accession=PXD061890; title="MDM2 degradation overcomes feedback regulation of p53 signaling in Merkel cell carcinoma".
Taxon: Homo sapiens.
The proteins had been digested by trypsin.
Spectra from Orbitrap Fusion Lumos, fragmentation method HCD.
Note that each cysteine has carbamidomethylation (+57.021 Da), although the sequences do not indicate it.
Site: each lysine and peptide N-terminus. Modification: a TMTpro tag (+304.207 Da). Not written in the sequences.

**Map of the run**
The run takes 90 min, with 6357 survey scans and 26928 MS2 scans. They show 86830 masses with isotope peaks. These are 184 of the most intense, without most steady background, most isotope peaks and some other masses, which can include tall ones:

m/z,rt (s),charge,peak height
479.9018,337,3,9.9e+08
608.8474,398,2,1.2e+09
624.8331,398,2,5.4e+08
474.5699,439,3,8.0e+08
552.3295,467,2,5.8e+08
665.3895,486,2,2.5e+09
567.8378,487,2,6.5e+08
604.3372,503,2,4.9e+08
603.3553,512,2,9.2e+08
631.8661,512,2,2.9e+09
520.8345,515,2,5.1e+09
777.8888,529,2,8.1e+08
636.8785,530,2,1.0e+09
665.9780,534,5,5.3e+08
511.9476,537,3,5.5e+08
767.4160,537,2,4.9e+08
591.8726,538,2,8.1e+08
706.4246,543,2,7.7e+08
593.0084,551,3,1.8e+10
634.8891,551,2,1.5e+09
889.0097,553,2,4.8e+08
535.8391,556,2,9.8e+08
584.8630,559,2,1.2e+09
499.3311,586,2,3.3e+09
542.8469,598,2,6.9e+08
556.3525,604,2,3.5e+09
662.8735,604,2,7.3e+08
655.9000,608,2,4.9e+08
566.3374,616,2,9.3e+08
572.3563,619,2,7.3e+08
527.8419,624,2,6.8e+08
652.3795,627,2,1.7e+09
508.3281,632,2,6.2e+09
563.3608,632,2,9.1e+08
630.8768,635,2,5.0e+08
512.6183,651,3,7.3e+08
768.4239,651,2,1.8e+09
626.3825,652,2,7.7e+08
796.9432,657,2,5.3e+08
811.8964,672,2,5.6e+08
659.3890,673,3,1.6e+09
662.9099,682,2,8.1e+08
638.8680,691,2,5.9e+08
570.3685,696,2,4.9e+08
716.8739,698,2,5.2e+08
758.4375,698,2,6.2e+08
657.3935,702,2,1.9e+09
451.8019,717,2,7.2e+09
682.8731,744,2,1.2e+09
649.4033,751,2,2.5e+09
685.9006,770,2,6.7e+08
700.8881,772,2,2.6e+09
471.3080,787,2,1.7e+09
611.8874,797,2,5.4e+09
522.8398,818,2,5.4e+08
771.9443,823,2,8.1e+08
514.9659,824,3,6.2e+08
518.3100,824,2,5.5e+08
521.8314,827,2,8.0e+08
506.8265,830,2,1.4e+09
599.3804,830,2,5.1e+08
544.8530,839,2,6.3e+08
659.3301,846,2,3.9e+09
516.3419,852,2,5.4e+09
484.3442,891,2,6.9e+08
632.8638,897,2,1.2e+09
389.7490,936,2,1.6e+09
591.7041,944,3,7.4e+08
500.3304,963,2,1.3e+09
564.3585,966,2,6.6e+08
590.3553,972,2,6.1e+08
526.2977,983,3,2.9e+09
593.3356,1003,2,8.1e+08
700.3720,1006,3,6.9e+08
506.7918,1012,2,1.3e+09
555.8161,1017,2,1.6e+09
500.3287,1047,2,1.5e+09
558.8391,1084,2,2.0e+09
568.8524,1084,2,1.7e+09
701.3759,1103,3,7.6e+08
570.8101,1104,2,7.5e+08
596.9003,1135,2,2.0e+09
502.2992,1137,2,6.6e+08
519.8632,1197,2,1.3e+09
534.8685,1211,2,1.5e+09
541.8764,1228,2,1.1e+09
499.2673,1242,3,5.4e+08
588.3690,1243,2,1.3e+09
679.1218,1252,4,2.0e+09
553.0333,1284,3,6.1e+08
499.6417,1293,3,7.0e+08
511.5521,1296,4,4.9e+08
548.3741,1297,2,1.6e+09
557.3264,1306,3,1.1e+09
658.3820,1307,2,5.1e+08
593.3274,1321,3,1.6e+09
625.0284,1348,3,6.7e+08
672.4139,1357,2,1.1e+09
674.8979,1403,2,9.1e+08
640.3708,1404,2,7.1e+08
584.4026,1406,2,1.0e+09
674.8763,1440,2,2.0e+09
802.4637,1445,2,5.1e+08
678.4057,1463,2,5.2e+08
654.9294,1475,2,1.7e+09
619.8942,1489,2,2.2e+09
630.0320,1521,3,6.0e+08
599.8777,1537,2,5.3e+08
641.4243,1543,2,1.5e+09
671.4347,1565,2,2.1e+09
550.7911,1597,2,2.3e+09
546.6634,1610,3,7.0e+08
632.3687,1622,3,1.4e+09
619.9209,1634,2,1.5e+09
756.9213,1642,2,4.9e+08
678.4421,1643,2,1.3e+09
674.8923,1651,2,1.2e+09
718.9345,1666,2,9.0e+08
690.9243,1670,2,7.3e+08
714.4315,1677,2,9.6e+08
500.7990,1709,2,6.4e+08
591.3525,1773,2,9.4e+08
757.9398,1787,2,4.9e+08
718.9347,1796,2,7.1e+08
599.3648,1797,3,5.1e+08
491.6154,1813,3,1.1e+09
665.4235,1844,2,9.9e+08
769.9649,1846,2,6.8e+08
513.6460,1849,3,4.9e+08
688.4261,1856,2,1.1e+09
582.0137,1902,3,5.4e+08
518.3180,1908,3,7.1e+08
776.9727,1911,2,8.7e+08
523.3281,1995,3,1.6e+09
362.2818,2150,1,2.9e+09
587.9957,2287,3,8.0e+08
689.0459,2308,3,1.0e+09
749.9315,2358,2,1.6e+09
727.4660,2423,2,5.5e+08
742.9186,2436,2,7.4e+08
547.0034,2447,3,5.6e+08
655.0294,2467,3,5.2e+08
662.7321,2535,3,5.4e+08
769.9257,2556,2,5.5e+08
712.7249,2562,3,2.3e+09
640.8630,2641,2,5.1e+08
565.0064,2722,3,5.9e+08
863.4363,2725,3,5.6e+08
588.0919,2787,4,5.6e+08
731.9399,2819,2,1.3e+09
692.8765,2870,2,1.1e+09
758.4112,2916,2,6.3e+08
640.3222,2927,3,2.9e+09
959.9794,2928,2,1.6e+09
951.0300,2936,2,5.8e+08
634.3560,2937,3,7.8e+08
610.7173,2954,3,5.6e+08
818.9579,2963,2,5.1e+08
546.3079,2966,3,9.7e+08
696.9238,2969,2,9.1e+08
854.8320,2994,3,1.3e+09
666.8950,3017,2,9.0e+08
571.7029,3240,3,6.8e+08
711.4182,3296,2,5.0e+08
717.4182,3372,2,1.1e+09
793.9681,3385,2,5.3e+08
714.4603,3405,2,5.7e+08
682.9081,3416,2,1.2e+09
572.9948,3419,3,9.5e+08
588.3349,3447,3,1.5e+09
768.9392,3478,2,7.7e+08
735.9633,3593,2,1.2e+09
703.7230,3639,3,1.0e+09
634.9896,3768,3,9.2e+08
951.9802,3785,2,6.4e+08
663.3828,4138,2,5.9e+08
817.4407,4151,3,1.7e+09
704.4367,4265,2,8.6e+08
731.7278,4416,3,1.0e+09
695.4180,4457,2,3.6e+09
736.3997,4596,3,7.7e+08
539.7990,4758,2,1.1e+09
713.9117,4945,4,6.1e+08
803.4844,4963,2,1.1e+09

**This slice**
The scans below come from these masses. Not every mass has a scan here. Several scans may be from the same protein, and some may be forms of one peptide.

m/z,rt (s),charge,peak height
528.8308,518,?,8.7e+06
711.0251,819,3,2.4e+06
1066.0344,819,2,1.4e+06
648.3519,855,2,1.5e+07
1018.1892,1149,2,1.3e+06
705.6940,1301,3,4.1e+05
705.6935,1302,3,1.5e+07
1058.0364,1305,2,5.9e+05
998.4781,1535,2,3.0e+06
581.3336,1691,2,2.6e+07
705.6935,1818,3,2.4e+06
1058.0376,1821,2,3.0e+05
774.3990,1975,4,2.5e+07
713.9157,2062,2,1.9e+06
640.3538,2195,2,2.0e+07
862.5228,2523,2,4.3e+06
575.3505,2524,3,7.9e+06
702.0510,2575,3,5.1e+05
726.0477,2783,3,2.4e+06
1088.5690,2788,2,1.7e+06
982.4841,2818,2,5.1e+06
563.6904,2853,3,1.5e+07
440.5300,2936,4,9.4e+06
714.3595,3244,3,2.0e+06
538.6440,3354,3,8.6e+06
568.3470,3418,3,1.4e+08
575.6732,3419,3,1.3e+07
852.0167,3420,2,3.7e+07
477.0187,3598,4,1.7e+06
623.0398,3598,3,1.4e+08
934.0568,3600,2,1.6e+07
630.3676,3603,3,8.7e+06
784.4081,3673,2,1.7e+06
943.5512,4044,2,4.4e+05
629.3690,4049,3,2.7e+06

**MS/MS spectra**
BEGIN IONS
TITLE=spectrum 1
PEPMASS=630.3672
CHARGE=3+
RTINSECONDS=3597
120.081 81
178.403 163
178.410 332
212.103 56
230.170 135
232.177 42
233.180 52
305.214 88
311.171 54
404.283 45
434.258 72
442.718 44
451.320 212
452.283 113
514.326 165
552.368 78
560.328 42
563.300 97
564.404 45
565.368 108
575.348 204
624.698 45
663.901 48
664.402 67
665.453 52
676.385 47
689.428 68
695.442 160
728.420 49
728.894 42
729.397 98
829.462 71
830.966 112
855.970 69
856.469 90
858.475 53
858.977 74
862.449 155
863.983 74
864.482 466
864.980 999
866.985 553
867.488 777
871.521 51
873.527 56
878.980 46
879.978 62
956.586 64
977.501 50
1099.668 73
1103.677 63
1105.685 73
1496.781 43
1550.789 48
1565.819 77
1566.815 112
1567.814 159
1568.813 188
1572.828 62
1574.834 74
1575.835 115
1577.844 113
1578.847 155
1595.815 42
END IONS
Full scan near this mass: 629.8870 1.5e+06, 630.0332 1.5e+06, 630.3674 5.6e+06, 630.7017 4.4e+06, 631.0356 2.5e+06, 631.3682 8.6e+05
Possible peptides: none found

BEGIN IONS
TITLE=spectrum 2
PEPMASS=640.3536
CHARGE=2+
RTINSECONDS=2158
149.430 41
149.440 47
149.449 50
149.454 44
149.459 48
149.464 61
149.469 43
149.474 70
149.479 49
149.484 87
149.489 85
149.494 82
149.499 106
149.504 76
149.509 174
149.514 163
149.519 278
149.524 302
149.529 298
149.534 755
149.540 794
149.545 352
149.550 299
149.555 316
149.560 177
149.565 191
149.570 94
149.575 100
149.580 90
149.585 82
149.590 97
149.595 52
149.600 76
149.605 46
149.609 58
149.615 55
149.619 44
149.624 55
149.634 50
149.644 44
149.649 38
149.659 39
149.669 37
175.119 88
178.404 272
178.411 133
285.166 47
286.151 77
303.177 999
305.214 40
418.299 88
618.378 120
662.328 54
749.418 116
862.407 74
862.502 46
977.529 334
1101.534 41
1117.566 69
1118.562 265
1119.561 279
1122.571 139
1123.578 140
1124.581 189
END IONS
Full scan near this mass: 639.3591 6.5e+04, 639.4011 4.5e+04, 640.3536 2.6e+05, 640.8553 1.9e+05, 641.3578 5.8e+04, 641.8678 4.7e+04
Possible peptides: {"LAEMLDQR": "confident, 99%"}
Protein: E3 ubiquitin-protein ligase BRE1A (RNF20, Q5VTR2)
Ion assignments: 175.12 -> y1, 303.18 -> y2, 662.33 -> y5, 862.41 -> y7, 418.30 -> b1, 618.38 -> b3, 749.42 -> b4, 862.50 -> b5, 977.53 -> b6, 285.17 -> y2-H2O, 286.15 -> y2-NH3, 305.21 -> tag ion

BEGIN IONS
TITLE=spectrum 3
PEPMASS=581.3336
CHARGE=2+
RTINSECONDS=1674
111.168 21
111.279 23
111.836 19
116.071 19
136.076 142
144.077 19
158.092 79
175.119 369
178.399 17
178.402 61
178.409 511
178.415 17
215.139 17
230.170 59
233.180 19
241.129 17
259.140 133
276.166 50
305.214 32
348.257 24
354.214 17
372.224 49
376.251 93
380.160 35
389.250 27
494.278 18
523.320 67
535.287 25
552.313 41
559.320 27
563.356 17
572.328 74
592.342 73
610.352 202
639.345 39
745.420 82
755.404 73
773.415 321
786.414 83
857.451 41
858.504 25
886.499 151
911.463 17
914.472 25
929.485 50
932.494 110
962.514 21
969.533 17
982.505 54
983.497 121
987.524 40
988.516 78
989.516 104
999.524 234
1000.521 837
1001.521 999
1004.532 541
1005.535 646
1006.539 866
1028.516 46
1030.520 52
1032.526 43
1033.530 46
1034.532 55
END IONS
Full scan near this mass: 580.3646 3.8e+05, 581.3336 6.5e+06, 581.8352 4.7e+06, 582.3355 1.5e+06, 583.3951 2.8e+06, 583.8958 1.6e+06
Possible peptides: {"AFSYLTR": "confident, 99%"}
Protein: EPM2A-interacting protein 1 (EPM2AIP1, Q7L775)
Ion assignments: 175.12 -> y1, 276.17 -> y2, 389.25 -> y3, 552.31 -> y4, 639.35 -> y5, 786.41 -> y6, 376.25 -> b1, 523.32 -> b2, 610.35 -> b3, 773.42 -> b4, 886.50 -> b5, 158.09 -> y1-NH3, 259.14 -> y2-NH3, 372.22 -> y3-NH3, 535.29 -> y4-NH3, 592.34 -> b3-H2O, 755.40 -> b4-H2O, 969.53 -> b6-H2O, 348.26 -> a1, 745.42 -> a4, 858.50 -> a5, 572.33 -> p-H2O^2+, 136.08 -> Imm-Y, 305.21 -> tag ion

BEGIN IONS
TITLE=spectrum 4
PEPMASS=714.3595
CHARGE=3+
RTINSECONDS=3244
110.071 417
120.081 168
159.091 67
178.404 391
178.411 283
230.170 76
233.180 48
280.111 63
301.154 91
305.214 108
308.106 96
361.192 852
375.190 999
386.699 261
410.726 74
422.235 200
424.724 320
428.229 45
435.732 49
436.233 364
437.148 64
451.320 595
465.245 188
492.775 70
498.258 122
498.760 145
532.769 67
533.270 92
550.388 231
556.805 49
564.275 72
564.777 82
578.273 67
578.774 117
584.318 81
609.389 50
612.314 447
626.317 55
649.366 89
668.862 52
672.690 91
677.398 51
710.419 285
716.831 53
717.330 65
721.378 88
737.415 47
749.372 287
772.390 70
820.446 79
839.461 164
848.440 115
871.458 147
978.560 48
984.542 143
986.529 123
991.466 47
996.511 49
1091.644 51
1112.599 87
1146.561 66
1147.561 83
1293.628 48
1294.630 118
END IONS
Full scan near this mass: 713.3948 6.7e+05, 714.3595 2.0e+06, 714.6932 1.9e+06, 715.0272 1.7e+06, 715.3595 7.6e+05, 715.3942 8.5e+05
Possible peptides: {"CFHVFCFECVK": "confident, 99%"}
Protein: E3 ubiquitin-protein ligase BRE1A (RNF20, Q5VTR2)
Ion assignments: 451.32 -> y1, 550.39 -> y2, 710.42 -> y3, 839.46 -> y4, 986.53 -> y5, 1146.56 -> y6, 1293.63 -> y7, 465.25 -> b1, 612.31 -> b2, 749.37 -> b3, 375.19 -> b3^2+, 848.44 -> b4, 424.72 -> b4^2+, 498.26 -> b5^2+, 578.27 -> b6^2+, 564.78 -> y6-H2O^2+, 584.32 -> a2, 721.38 -> a3, 820.45 -> a4, 280.11 -> int FC-CO, 308.11 -> int FC, 437.15 -> int CFE, 110.07 -> Imm-H, 120.08 -> Imm-F, 305.21 -> tag ion, 498.76 -> b5^2+ M+1, 1147.56 -> y6 M+1

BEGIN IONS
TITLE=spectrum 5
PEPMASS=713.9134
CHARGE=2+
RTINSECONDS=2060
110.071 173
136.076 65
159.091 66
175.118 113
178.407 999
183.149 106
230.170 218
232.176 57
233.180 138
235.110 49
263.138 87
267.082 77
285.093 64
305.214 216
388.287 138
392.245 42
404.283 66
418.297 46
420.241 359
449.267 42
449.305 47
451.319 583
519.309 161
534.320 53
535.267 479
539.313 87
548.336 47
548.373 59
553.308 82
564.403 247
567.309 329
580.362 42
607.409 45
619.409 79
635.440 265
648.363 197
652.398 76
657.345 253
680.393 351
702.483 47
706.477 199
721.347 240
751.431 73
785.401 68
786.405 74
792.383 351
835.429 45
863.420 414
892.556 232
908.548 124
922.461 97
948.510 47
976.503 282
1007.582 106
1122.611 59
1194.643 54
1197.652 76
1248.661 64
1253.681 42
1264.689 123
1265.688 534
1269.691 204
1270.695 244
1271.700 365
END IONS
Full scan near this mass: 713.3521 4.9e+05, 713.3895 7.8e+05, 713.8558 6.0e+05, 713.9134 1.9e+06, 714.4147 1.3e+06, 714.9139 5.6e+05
Possible peptides: {"DDWAALK": "confident, 99%"}
Protein: NAD-dependent protein deacetylase sirtuin-7 (SIRT7, Q9NRC8)
Ion assignments: 451.32 -> y1, 564.40 -> y2, 635.44 -> y3, 706.48 -> y4, 892.56 -> y5, 1007.58 -> y6, 420.24 -> b1, 535.27 -> b2, 721.35 -> b3, 792.38 -> b4, 863.42 -> b5, 976.50 -> b6, 392.25 -> a1, 835.43 -> a5, 948.51 -> a6, 159.09 -> Imm-W, 305.21 -> tag ion

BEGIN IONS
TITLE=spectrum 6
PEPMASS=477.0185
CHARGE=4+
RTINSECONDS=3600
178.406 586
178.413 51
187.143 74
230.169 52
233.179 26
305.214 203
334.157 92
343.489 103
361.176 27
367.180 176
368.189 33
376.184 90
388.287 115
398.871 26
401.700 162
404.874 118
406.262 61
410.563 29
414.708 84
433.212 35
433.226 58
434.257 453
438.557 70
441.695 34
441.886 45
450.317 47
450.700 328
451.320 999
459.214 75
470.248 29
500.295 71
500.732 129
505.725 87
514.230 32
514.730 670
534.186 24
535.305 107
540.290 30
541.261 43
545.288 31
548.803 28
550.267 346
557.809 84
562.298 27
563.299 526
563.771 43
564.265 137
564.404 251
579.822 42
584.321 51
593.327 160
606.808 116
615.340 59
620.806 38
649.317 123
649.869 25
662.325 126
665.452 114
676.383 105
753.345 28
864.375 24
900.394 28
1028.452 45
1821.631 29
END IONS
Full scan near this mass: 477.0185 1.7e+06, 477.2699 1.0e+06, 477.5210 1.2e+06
Possible peptides: {"EELADQVLTLK + a calcium ion in place of two protons (+37.947 Da) (site open)": "fairly confident, 90%"}
Protein: E3 ubiquitin-protein ligase BRE1A (RNF20, Q5VTR2)
Ion assignments: 451.32 -> y1, 564.40 -> y2, 665.45 -> y3, 579.82 -> y7^2+, 615.34 -> y8^2+, 434.26 -> b1, 563.30 -> b2, 676.38 -> b3, 900.39 -> b5, 1028.45 -> b6, 545.29 -> b2-H2O, 406.26 -> a1, 535.31 -> a2, 305.21 -> tag ion

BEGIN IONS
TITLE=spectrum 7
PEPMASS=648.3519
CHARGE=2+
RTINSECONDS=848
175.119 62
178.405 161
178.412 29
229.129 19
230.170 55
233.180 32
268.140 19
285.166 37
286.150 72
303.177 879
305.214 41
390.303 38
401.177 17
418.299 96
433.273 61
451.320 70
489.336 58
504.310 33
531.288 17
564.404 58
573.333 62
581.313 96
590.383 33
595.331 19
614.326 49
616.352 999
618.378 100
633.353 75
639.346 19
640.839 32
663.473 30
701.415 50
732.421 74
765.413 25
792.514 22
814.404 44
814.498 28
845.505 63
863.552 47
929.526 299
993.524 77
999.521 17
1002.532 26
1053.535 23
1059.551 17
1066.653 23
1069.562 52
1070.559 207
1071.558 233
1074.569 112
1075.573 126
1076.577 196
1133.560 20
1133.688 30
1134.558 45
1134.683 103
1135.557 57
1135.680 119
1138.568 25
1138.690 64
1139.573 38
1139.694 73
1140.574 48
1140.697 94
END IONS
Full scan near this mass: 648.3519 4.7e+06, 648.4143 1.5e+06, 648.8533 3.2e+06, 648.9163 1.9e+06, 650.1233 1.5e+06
Relative to scan 2, this peptide measures about 16.00 Da heavier. Recurring here: scan 2's b1, b3, y1 and y2. Shifted by that mass: that scan's b4 to 765.41, b6 to 993.52.
Possible peptides: {"LAEM[Oxidation]LDQR": "confident, 99%"}
Protein: E3 ubiquitin-protein ligase BRE1A (RNF20, Q5VTR2)
Ion assignments: 175.12 -> y1, 303.18 -> y2, 531.29 -> y4, 418.30 -> b1, 489.34 -> b2, 618.38 -> b3, 765.41 -> b4, 993.52 -> b6, 285.17 -> y2-H2O, 286.15 -> y2-NH3, 401.18 -> y3-NH3, 614.33 -> y5-CH4SO, 814.40 -> y7-CH4SO, 701.42 -> b4-CH4SO, 814.50 -> b5-CH4SO, 929.53 -> b6-CH4SO, 390.30 -> a1, 590.38 -> a3, 616.35 -> p-CH4SO^2+, 639.35 -> p-H2O^2+, 305.21 -> tag ion

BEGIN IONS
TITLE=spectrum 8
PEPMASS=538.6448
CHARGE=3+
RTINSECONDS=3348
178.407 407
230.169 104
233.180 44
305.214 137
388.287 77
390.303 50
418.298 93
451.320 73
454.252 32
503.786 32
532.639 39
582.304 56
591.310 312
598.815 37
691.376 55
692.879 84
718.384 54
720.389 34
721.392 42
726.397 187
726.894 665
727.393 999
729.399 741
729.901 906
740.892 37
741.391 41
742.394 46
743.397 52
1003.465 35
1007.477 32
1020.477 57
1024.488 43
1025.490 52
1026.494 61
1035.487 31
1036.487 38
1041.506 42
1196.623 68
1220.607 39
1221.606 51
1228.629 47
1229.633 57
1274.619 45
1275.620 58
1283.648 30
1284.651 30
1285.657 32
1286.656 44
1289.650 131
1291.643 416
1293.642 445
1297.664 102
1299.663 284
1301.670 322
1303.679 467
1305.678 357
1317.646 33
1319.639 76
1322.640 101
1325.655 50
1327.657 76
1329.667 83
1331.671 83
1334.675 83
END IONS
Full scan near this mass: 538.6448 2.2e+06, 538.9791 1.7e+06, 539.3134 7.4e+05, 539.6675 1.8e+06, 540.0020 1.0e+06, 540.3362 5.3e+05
Possible peptides: unknown

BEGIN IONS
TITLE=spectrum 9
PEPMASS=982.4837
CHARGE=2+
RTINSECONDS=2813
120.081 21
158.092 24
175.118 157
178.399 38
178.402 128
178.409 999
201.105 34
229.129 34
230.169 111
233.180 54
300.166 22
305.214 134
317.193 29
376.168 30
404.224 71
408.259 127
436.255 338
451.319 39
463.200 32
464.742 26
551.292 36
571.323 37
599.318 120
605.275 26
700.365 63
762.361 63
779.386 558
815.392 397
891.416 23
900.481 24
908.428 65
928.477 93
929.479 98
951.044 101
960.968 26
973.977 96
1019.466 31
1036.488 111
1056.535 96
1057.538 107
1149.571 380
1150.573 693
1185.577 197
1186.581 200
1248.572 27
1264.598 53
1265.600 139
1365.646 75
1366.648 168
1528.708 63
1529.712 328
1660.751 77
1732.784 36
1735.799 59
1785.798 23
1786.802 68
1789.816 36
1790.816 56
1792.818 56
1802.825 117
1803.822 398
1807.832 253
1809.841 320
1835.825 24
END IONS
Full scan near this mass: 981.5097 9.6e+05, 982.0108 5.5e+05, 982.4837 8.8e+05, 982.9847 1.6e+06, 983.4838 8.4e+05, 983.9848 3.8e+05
Possible peptides: {"MYTDIQEPMFSAAR": "confident, 99%"}
Protein: Ubiquilin-4 (UBQLN4, Q9NRR5)
Ion assignments: 175.12 -> y1, 317.19 -> y3, 404.22 -> y4, 551.29 -> y5, 779.39 -> y7, 908.43 -> y8, 1036.49 -> y9, 1149.57 -> y10, 1264.60 -> y11, 1365.65 -> y12, 1528.71 -> y13, 436.26 -> b1, 599.32 -> b2, 700.37 -> b3, 815.39 -> b4, 928.48 -> b5, 1056.54 -> b6, 1185.58 -> b7, 158.09 -> y1-NH3, 229.13 -> y2-NH3, 300.17 -> y3-NH3, 762.36 -> y7-NH3, 1019.47 -> y9-NH3, 1265.60 -> b8-NH3, 408.26 -> a1, 571.32 -> a2, 900.48 -> a5, 973.98 -> p-NH3^2+, 376.17 -> int PMF, 463.20 -> int PMFS, 605.28 -> int PMFSAA, 120.08 -> Imm-F, 305.21 -> tag ion, 929.48 -> b5 M+1, 1057.54 -> b6 M+1, 1186.58 -> b7 M+1

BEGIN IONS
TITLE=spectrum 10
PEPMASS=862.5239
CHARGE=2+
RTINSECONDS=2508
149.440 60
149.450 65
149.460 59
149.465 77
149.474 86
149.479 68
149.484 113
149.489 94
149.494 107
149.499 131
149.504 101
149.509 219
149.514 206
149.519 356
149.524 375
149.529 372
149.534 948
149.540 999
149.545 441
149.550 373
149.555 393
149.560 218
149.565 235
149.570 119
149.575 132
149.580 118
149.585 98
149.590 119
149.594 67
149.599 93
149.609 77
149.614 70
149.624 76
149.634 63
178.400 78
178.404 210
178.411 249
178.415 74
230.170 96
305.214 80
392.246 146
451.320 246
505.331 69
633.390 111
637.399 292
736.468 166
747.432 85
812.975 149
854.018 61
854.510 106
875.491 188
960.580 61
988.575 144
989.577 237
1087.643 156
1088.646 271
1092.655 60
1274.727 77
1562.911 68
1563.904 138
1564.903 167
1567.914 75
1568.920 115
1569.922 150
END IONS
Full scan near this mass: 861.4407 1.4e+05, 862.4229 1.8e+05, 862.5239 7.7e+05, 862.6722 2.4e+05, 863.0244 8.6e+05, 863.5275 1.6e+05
Possible peptides: {"SLQNQIVWK": "confident, 99%"}
Protein: Aldehyde dehydrogenase family 3 member A2 (ALDH3A2, P51648)
Ion assignments: 451.32 -> y1, 637.40 -> y2, 736.47 -> y3, 392.25 -> b1, 505.33 -> b2, 633.39 -> b3, 747.43 -> b4, 875.49 -> b5, 988.58 -> b6, 1087.64 -> b7, 960.58 -> y5-NH3, 305.21 -> tag ion

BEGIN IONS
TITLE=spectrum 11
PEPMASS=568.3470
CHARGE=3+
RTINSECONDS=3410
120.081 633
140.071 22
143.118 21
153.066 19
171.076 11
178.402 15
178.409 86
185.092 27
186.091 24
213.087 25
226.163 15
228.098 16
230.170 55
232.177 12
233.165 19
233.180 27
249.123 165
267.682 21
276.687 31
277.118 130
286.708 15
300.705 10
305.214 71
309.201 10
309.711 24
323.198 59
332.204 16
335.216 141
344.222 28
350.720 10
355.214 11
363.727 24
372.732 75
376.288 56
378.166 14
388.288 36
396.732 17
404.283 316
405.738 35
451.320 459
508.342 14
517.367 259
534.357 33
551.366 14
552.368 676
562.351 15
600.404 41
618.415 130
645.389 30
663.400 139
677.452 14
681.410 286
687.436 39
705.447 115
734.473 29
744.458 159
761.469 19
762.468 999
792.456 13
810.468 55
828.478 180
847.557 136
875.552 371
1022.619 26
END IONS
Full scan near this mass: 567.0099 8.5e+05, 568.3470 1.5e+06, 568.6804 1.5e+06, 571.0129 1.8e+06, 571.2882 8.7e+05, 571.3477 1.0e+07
Possible peptides: {"VLTSGIFETK": "confident, 99%"}
Protein: Guanine nucleotide-binding protein G(s) subunit alpha isoforms short (GNAS, P63092)
Ion assignments: 451.32 -> y1, 226.16 -> y1^2+, 552.37 -> y2, 276.69 -> y2^2+, 681.41 -> y3, 828.48 -> y4, 404.28 -> b1, 517.37 -> b2, 618.42 -> b3, 705.45 -> b4, 762.47 -> b5, 875.55 -> b6, 1022.62 -> b7, 534.36 -> y2-H2O, 267.68 -> y2-H2O^2+, 663.40 -> y3-H2O, 332.20 -> y3-H2O^2+, 810.47 -> y4-H2O, 405.74 -> y4-H2O^2+, 600.40 -> b3-H2O, 687.44 -> b4-H2O, 744.46 -> b5-H2O, 376.29 -> a1, 677.45 -> a4, 734.47 -> a5, 847.56 -> a6, 249.12 -> int FE-CO, 277.12 -> int FE, 378.17 -> int FET, 120.08 -> Imm-F, 305.21 -> tag ion

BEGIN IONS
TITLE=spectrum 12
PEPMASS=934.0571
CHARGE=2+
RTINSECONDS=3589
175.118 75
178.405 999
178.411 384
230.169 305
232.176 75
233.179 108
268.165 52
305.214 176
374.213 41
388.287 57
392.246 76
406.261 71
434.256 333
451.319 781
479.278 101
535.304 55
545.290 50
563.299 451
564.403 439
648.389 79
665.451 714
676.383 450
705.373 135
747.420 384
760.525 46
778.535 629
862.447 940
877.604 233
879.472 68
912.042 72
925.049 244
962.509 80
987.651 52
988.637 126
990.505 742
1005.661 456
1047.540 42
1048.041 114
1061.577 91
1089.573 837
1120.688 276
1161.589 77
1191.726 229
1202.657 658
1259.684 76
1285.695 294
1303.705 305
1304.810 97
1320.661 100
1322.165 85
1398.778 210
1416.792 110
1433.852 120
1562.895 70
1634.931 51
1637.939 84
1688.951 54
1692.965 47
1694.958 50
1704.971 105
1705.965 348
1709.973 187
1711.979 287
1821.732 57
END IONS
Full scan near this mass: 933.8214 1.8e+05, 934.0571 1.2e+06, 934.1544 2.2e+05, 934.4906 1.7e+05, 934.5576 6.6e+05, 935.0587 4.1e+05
Against scan 6, the neutral mass is about 37.95 Da lighter. Shared peaks include scan 6's b1, b2, b3, y1, y2 and y3. Moved by the same mass: that scan's b5 to 862.45, b6 to 990.51.
Possible peptides: {"EELADQVLTLK": "confident, 99%"}
Protein: E3 ubiquitin-protein ligase BRE1A (RNF20, Q5VTR2)
Ion assignments: 451.32 -> y1, 564.40 -> y2, 665.45 -> y3, 778.54 -> y4, 877.60 -> y5, 1005.66 -> y6, 1120.69 -> y7, 1191.73 -> y8, 1304.81 -> y9, 1433.85 -> y10, 434.26 -> b1, 563.30 -> b2, 676.38 -> b3, 747.42 -> b4, 862.45 -> b5, 990.51 -> b6, 1089.57 -> b7, 1202.66 -> b8, 1303.71 -> b9, 1416.79 -> b10, 760.53 -> y4-H2O, 987.65 -> y6-H2O, 988.64 -> y6-NH3, 545.29 -> b2-H2O, 1285.70 -> b9-H2O, 1398.78 -> b10-H2O, 406.26 -> a1, 535.30 -> a2, 648.39 -> a3, 962.51 -> a6, 1061.58 -> a7, 925.05 -> p-H2O^2+, 305.21 -> tag ion

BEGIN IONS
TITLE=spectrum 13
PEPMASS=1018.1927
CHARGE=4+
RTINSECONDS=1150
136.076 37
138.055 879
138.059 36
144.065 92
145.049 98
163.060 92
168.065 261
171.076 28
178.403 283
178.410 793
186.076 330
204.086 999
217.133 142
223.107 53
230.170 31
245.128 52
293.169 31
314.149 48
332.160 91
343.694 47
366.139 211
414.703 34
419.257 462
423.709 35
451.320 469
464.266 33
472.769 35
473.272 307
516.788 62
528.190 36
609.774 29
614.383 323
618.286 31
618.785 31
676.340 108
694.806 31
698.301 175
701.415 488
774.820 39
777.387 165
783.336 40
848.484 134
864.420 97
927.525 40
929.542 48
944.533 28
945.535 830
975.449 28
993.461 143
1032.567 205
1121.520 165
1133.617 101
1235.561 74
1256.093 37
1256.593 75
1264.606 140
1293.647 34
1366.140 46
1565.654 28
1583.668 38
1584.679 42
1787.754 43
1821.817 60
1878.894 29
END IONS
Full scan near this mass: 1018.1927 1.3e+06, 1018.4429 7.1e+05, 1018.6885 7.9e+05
Possible peptides: {"NPCTSEQN[Glycan:HexNAc2Hex7]CTSPFSYK picked at isotope +1": "fairly confident, 90%"}
Protein: Integrin beta-1 (ITGB1, P05556)
Ion assignments: 451.32 -> y1, 614.38 -> y2, 701.42 -> y3, 848.48 -> y4, 945.54 -> y5, 473.27 -> y5^2+, 1032.57 -> y6, 516.79 -> y6^2+, 1133.62 -> y7, 1293.65 -> y8, 419.26 -> b1, 676.34 -> b3, 777.39 -> b4, 864.42 -> b5, 993.46 -> b6, 1121.52 -> b7, 1235.56 -> b8, 1583.67 -> b11, 927.53 -> y5-H2O, 464.27 -> y5-H2O^2+, 975.45 -> b6-H2O, 1565.65 -> b11-H2O, 138.06 -> oxonium HexNAc fragment, 144.07 -> oxonium HexNAc fragment, 168.07 -> oxonium HexNAc-2H2O, 186.08 -> oxonium HexNAc-H2O, 204.09 -> oxonium HexNAc, 366.14 -> oxonium HexHexNAc, 528.19 -> oxonium Hex2HexNAc, 1264.61 -> Y0^2+, 1366.14 -> Y1^2+, 217.13 -> int PF-CO, 245.13 -> int PF, 314.15 -> int SPF-H2O, 332.16 -> int SPF, 136.08 -> Imm-Y, 1584.68 -> b11 M+1

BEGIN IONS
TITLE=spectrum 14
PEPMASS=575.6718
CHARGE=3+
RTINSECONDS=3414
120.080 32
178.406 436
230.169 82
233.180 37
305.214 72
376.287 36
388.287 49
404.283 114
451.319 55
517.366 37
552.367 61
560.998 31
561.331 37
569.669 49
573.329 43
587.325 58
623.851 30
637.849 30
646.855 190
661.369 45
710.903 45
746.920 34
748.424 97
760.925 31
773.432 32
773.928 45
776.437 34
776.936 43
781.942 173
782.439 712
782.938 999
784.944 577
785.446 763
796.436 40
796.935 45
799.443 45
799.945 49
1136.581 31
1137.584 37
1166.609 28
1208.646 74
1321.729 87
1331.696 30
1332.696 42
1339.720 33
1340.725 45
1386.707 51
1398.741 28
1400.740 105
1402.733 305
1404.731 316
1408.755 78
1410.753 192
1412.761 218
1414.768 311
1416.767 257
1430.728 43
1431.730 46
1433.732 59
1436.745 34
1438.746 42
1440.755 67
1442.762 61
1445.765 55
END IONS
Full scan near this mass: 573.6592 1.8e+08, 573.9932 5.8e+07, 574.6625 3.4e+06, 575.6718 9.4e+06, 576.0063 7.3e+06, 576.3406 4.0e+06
Possible peptides: not identified

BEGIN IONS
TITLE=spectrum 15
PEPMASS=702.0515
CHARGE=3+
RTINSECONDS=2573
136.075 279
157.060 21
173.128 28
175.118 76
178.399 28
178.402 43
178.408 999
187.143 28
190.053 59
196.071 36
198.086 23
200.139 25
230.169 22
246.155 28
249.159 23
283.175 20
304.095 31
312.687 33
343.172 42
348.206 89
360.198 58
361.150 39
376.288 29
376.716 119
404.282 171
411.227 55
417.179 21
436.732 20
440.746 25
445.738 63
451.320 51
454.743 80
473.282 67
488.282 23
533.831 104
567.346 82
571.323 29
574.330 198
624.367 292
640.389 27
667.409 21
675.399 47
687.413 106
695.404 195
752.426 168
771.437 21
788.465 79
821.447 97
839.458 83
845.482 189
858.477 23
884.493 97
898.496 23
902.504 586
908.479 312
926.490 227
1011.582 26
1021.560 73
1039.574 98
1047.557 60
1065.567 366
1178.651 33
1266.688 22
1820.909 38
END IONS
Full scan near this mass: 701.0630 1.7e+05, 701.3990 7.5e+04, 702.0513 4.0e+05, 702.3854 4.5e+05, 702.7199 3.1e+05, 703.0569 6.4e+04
Possible peptides: {"VYGAGSSLYGGTITINAR": "confident, 99%"}
Protein: E3 ubiquitin-protein ligase BRE1A (RNF20, Q5VTR2)
Ion assignments: 175.12 -> y1, 246.16 -> y2, 360.20 -> y3, 473.28 -> y4, 574.33 -> y5, 687.41 -> y6, 788.47 -> y7, 845.48 -> y8, 902.50 -> y9, 1065.57 -> y10, 1178.65 -> y11, 404.28 -> b1, 567.35 -> b2, 624.37 -> b3, 695.40 -> b4, 752.43 -> b5, 839.46 -> b6, 926.49 -> b7, 1039.57 -> b8, 343.17 -> y3-NH3, 771.44 -> y7-NH3, 884.49 -> y9-H2O, 1047.56 -> y10-H2O, 821.45 -> b6-H2O, 908.48 -> b7-H2O, 1021.56 -> b8-H2O, 376.29 -> a1, 667.41 -> a4, 898.50 -> a7, 1011.58 -> a8, 136.08 -> Imm-Y

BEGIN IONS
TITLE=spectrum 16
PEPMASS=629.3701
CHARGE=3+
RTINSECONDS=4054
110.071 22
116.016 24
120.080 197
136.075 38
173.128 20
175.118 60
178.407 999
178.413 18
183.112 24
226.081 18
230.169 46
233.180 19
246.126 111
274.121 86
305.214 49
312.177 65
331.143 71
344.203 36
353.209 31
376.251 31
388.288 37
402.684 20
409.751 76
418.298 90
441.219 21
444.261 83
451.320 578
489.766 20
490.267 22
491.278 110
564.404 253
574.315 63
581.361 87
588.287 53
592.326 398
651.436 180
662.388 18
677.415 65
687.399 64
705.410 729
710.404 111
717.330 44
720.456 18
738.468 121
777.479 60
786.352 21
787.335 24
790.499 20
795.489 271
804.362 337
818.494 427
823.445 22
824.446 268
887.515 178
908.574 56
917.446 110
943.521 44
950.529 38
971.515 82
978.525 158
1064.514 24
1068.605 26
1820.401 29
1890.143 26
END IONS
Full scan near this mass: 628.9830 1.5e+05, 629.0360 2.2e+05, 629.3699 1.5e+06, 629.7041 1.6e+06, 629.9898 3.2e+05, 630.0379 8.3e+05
Possible peptides: {"ADTILCLGSSLK": "confident, 99%"}
Protein: NAD-dependent protein deacetylase sirtuin-7 (SIRT7, Q9NRC8)
Ion assignments: 451.32 -> y1, 564.40 -> y2, 651.44 -> y3, 738.47 -> y4, 795.49 -> y5, 908.57 -> y6, 1068.61 -> y7, 376.25 -> b1, 491.28 -> b2, 592.33 -> b3, 705.41 -> b4, 818.49 -> b5, 978.53 -> b6, 720.46 -> y4-H2O, 777.48 -> y5-H2O, 574.32 -> b3-H2O, 687.40 -> b4-H2O, 677.42 -> a4, 790.50 -> a5, 950.53 -> a6, 246.13 -> int LC-CO, 274.12 -> int LC, 331.14 -> int CLG, 305.21 -> tag ion

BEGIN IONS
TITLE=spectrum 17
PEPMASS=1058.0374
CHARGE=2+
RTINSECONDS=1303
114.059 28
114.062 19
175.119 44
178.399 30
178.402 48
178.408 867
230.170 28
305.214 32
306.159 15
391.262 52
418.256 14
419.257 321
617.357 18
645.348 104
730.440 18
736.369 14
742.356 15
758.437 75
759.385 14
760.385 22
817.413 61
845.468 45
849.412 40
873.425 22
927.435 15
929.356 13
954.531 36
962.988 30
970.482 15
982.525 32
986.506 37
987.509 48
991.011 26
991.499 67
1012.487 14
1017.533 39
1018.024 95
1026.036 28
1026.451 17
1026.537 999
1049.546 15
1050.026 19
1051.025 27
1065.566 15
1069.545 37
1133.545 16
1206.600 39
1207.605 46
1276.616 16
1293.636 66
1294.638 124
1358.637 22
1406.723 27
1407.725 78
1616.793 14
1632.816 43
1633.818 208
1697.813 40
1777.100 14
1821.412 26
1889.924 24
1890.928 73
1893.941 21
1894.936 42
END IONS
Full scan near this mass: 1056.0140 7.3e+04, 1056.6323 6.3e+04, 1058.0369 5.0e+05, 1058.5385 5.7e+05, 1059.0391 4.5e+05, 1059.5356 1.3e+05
Possible peptides: {"NPEISHM[Oxidation]LNNPELMR": "confident, 99%"}
Protein: Ubiquilin-4 (UBQLN4, Q9NRR5)
Ion assignments: 175.12 -> y1, 306.16 -> y2, 759.39 -> y6, 873.43 -> y7, 986.51 -> y8, 1133.55 -> y9, 419.26 -> b1, 645.35 -> b3, 758.44 -> b4, 845.47 -> b5, 982.53 -> b6, 742.36 -> y6-NH3, 1069.55 -> y9-CH4SO, 1206.60 -> y10-CH4SO, 1293.64 -> y11-CH4SO, 1406.72 -> y12-CH4SO, 1632.82 -> y14-CH4SO, 1065.57 -> b7-CH4SO, 391.26 -> a1, 617.36 -> a3, 730.44 -> a4, 954.53 -> a6, 1026.04 -> p-CH4SO^2+, 305.21 -> tag ion, 1207.61 -> y10-CH4SO M+1

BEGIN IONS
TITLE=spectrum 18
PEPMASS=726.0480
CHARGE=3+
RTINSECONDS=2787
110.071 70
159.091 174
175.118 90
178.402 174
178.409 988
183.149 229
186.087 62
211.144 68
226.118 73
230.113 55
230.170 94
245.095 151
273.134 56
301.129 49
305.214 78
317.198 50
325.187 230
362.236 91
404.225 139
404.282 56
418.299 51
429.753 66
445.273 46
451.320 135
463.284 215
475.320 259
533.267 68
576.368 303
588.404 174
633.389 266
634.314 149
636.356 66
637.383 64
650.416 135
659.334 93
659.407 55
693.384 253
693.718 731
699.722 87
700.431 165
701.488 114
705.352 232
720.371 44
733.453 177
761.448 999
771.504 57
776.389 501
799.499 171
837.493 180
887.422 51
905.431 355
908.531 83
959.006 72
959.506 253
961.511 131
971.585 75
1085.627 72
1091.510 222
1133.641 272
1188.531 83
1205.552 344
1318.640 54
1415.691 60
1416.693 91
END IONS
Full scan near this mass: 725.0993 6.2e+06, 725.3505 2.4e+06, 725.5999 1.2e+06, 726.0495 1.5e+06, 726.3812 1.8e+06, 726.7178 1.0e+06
Possible peptides: {"GTLGQPLNWEAATEAASR": "confident, 99%"}
Protein: NAD-dependent protein deacetylase sirtuin-7 (SIRT7, Q9NRC8)
Ion assignments: 175.12 -> y1, 404.23 -> y4, 533.27 -> y5, 634.31 -> y6, 705.35 -> y7, 776.39 -> y8, 905.43 -> y9, 1091.51 -> y10, 1205.55 -> y11, 1318.64 -> y12, 1415.69 -> y13, 362.24 -> b1, 463.28 -> b2, 576.37 -> b3, 633.39 -> b4, 761.45 -> b5, 971.59 -> b7, 1085.63 -> b8, 887.42 -> y9-H2O, 1188.53 -> y11-NH3, 445.27 -> b2-H2O, 733.45 -> a5, 720.37 -> p-NH3^3+, 183.15 -> int PL-CO, 186.09 -> int GQ, 211.14 -> int PL, 226.12 -> int QP, 230.11 -> int AAS, 273.13 -> int NW-CO, 301.13 -> int NW, 325.19 -> int PLN, 159.09 -> Imm-W, 305.21 -> tag ion, 1416.69 -> y13 M+1

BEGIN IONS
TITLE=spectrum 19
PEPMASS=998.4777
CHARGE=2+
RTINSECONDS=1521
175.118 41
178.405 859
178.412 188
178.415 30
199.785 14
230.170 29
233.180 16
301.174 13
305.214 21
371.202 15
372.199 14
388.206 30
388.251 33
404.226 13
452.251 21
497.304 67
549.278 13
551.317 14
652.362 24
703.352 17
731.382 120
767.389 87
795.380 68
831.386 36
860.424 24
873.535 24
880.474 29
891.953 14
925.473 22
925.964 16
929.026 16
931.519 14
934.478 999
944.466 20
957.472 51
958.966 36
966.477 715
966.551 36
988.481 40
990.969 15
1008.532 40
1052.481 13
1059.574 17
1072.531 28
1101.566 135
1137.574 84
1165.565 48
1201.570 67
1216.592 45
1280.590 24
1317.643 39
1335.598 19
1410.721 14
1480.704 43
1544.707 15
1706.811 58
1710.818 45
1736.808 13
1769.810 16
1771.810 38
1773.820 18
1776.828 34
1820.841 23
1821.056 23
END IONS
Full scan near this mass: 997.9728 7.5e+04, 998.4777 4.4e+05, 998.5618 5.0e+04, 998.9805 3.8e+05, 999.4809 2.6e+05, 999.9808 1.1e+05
Possible peptides: {"M[Oxidation]YTDIQEPM[Oxidation]FSAAR": "fairly confident, 90%"}
Protein: Ubiquilin-4 (UBQLN4, Q9NRR5)
Ion assignments: 175.12 -> y1, 404.23 -> y4, 795.38 -> y7, 1052.48 -> y9, 1165.57 -> y10, 1280.59 -> y11, 1544.71 -> y13, 452.25 -> b1, 831.39 -> b4, 944.47 -> b5, 1072.53 -> b6, 1201.57 -> b7, 731.38 -> y7-CH4SO, 860.42 -> y8-CH4SO, 988.48 -> y9-CH4SO, 1101.57 -> y10-CH4SO, 1216.59 -> y11-CH4SO, 1317.64 -> y12-CH4SO, 1480.70 -> y13-CH4SO, 551.32 -> b2-CH4SO, 652.36 -> b3-CH4SO, 767.39 -> b4-CH4SO, 880.47 -> b5-CH4SO, 1008.53 -> b6-CH4SO, 1137.57 -> b7-CH4SO, 966.48 -> p-CH4SO^2+, 305.21 -> tag ion

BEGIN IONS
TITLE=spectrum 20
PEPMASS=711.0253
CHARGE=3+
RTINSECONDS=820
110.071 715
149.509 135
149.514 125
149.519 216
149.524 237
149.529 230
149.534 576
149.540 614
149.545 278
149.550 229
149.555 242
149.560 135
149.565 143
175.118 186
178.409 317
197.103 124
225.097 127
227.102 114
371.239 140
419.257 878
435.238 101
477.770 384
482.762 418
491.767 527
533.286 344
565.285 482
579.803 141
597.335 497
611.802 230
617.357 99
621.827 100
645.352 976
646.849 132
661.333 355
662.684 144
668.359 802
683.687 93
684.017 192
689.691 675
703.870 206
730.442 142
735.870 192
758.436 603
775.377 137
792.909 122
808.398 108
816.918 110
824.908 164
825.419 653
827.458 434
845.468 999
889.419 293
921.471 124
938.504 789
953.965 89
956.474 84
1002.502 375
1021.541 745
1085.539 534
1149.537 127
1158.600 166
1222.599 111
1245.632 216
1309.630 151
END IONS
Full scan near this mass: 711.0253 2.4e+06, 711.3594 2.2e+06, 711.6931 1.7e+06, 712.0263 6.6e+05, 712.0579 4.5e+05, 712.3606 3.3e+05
Compared with scan 17, the neutral mass is about 15.99 Da heavier. Recurring here: scan 17's b1, b3, b4, b5 and y1. Shifted by that mass: scan 17's y6 to 775.38, y7 to 889.42, y8 to 1002.50, y9 to 1149.54.
Possible peptides: {"NPEISHM[Oxidation]LNNPELM[Oxidation]R": "confident, 99%"}
Protein: Ubiquilin-4 (UBQLN4, Q9NRR5)
Ion assignments: 175.12 -> y1, 435.24 -> y3, 661.33 -> y5, 775.38 -> y6, 889.42 -> y7, 1002.50 -> y8, 1149.54 -> y9, 419.26 -> b1, 645.35 -> b3, 758.44 -> b4, 845.47 -> b5, 491.77 -> b6^2+, 565.29 -> b7^2+, 621.83 -> b8^2+, 735.87 -> b10^2+, 371.24 -> y3-CH4SO, 597.34 -> y5-CH4SO, 825.42 -> y7-CH4SO, 938.50 -> y8-CH4SO, 1085.54 -> y9-CH4SO, 1222.60 -> y10-CH4SO, 1309.63 -> y11-CH4SO, 827.46 -> b5-H2O, 482.76 -> b6-H2O^2+, 617.36 -> a3, 730.44 -> a4, 689.69 -> p-CH4SO^3+, 197.10 -> int SH-CO, 225.10 -> int SH, 227.10 -> int PE, 110.07 -> Imm-H

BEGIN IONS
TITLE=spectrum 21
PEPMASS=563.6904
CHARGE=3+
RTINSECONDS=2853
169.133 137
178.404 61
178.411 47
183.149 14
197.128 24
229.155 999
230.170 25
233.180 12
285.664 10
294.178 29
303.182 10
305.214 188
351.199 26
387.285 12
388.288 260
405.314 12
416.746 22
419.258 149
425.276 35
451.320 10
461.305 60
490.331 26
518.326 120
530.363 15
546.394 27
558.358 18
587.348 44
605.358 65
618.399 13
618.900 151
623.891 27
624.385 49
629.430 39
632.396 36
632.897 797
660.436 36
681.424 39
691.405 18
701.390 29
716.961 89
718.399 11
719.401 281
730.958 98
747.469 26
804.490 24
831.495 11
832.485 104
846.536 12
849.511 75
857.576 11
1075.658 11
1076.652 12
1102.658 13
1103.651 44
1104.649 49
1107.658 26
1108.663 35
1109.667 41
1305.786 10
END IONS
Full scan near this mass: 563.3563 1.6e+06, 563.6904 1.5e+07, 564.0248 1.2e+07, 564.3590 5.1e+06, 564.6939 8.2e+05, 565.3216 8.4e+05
Possible peptides: {"NVSNLKPVPL": "confident, 99%"}
Protein: Saccharopine dehydrogenase-like oxidoreductase (SCCPDH, Q8NBX0)
Ion assignments: 229.16 -> y2, 425.28 -> y4, 857.58 -> y5, 419.26 -> b1, 518.33 -> b2, 605.36 -> b3, 719.40 -> b4, 832.49 -> b5, 632.90 -> b6^2+, 681.42 -> b7^2+, 730.96 -> b8^2+, 587.35 -> b3-H2O, 701.39 -> b4-H2O, 623.89 -> b6-H2O^2+, 624.39 -> b6-NH3^2+, 490.33 -> a2, 691.41 -> a4, 804.49 -> a5, 169.13 -> int PV-CO, 197.13 -> int PV, 530.36 -> int KP, 546.39 -> int LK, 629.43 -> int KPV, 660.44 -> int NLK, 747.47 -> int SNLK, 305.21 -> tag ion

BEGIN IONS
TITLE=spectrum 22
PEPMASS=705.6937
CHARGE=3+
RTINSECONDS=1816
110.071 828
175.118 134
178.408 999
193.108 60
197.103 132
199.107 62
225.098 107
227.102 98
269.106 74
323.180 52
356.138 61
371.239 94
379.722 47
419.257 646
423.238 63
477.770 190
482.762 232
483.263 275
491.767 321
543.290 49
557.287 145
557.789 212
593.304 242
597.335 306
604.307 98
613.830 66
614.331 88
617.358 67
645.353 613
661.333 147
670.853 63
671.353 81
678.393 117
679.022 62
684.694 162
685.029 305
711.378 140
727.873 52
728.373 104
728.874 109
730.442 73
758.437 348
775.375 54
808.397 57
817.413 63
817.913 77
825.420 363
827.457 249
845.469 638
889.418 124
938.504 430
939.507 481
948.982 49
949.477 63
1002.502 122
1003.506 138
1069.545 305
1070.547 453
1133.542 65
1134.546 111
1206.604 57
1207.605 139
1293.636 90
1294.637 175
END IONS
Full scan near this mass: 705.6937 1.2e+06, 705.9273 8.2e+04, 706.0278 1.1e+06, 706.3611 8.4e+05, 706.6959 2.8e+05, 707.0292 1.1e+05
The same neutral mass as scan 17, at another charge, but 9 min later. A modification may sit on another residue here, which would move the fragments between the two sites. Shared peaks include that scan's b1, b3, b4, b5, y1 and y9.
Possible peptides: {"NPEISHMLNNPELM[Oxidation]R": "confident, 99%"}
Protein: Ubiquilin-4 (UBQLN4, Q9NRR5)
Ion assignments: 175.12 -> y1, 661.33 -> y5, 775.38 -> y6, 889.42 -> y7, 1002.50 -> y8, 1133.54 -> y9, 419.26 -> b1, 645.35 -> b3, 758.44 -> b4, 845.47 -> b5, 491.77 -> b6^2+, 557.29 -> b7^2+, 613.83 -> b8^2+, 670.85 -> b9^2+, 727.87 -> b10^2+, 371.24 -> y3-CH4SO, 597.34 -> y5-CH4SO, 711.38 -> y6-CH4SO, 825.42 -> y7-CH4SO, 938.50 -> y8-CH4SO, 1069.55 -> y9-CH4SO, 1206.60 -> y10-CH4SO, 1293.64 -> y11-CH4SO, 827.46 -> b5-H2O, 482.76 -> b6-H2O^2+, 617.36 -> a3, 730.44 -> a4, 197.10 -> int SH-CO, 199.11 -> int PE-CO, 225.10 -> int SH, 227.10 -> int PE, 269.11 -> int HM, 356.14 -> int SHM, 110.07 -> Imm-H, 483.26 -> b6-H2O^2+ M+1, 614.33 -> b8^2+ M+1, 671.35 -> b9^2+ M+1, 939.51 -> y8-CH4SO M+1, 1003.51 -> y8 M+1

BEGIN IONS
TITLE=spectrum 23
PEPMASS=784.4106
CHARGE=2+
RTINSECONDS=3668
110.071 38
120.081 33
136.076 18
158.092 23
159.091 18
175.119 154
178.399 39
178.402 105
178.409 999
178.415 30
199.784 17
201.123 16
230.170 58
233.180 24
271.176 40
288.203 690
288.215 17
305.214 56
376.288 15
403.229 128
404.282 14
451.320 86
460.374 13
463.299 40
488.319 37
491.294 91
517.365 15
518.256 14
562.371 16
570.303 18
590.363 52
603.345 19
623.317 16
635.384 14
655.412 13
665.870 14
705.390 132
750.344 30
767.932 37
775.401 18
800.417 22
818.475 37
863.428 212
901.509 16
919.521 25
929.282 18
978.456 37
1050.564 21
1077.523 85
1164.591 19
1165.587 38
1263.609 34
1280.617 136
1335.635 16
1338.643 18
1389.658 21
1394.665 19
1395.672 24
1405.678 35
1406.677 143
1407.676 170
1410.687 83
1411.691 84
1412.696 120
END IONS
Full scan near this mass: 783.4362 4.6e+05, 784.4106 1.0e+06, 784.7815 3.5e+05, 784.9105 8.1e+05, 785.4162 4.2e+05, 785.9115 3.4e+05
Possible peptides: {"WVDLTMDDIR": "confident, 99%"}
Protein: Phosphatidylinositol transfer protein alpha isoform (PITPNA, Q00169)
Ion assignments: 175.12 -> y1, 288.20 -> y2, 403.23 -> y3, 518.26 -> y4, 750.34 -> y6, 863.43 -> y7, 978.46 -> y8, 1077.52 -> y9, 491.29 -> b1, 590.36 -> b2, 705.39 -> b3, 818.48 -> b4, 919.52 -> b5, 1050.56 -> b6, 1165.59 -> b7, 1280.62 -> b8, 158.09 -> y1-NH3, 271.18 -> y2-NH3, 901.51 -> b5-H2O, 463.30 -> a1, 562.37 -> a2, 775.40 -> p-H2O^2+, 159.09 -> Imm-W, 305.21 -> tag ion

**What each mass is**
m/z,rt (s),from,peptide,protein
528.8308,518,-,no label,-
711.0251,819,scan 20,NPEISHM[Oxidation]LNNPELM[Oxidation]R,UBQLN4
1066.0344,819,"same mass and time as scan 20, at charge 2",NPEISHM[Oxidation]LNNPELM[Oxidation]R,UBQLN4
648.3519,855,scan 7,LAEM[Oxidation]LDQR,RNF20
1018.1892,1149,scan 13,NPCTSEQN[Glycan:HexNAc2Hex7]CTSPFSYK picked at isotope +1,ITGB1
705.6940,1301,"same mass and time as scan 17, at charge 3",NPEISHM[Oxidation]LNNPELMR,UBQLN4
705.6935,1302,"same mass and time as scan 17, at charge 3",NPEISHM[Oxidation]LNNPELMR,UBQLN4
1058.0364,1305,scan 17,NPEISHM[Oxidation]LNNPELMR,UBQLN4
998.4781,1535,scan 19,M[Oxidation]YTDIQEPM[Oxidation]FSAAR,UBQLN4
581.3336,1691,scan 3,AFSYLTR,EPM2AIP1
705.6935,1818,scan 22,NPEISHMLNNPELM[Oxidation]R,UBQLN4
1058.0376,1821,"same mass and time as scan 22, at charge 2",NPEISHMLNNPELM[Oxidation]R,UBQLN4
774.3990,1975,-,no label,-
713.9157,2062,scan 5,DDWAALK,SIRT7
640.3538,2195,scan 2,LAEMLDQR,RNF20
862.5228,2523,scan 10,SLQNQIVWK,ALDH3A2
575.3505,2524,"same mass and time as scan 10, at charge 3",SLQNQIVWK,ALDH3A2
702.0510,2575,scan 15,VYGAGSSLYGGTITINAR,RNF20
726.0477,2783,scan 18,GTLGQPLNWEAATEAASR,SIRT7
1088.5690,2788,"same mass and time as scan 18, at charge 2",GTLGQPLNWEAATEAASR,SIRT7
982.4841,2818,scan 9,MYTDIQEPMFSAAR,UBQLN4
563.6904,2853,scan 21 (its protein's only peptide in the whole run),NVSNLKPVPL,SCCPDH (rests on one peptide)
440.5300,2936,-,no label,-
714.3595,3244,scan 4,CFHVFCFECVK,RNF20
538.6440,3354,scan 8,no label,-
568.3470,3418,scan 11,VLTSGIFETK,GNAS
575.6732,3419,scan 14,no label,-
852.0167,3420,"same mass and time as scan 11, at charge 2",VLTSGIFETK,GNAS
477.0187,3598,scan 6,EELADQVLTLK with a calcium ion in place of two protons (+37.947 Da) (unlocalised),RNF20
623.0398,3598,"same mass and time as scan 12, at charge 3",EELADQVLTLK,RNF20
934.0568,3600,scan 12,EELADQVLTLK,RNF20
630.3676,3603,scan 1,no label,-
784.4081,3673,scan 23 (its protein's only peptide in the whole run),WVDLTMDDIR,PITPNA (rests on one peptide)
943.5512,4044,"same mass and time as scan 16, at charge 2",ADTILCLGSSLK,SIRT7
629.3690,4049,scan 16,ADTILCLGSSLK,SIRT7

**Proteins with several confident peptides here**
- Scans 2, 4, 6, 7, 12 and 15: 4 peptides of E3 ubiquitin-protein ligase BRE1A (RNF20, Q5VTR2). These scans cover residues 58-65, 306-323, 782-792 and 937-947 of its 975 residues.
- Scans 5, 16 and 18: 3 peptides of NAD-dependent protein deacetylase sirtuin-7 (SIRT7, Q9NRC8). These scans cover residues 243-272 and 304-310 of its 400 residues.
- Scans 9, 17, 19, 20 and 22: 2 peptides of Ubiquilin-4 (UBQLN4, Q9NRR5). These scans cover residues 232-246 and 285-298 of its 601 residues.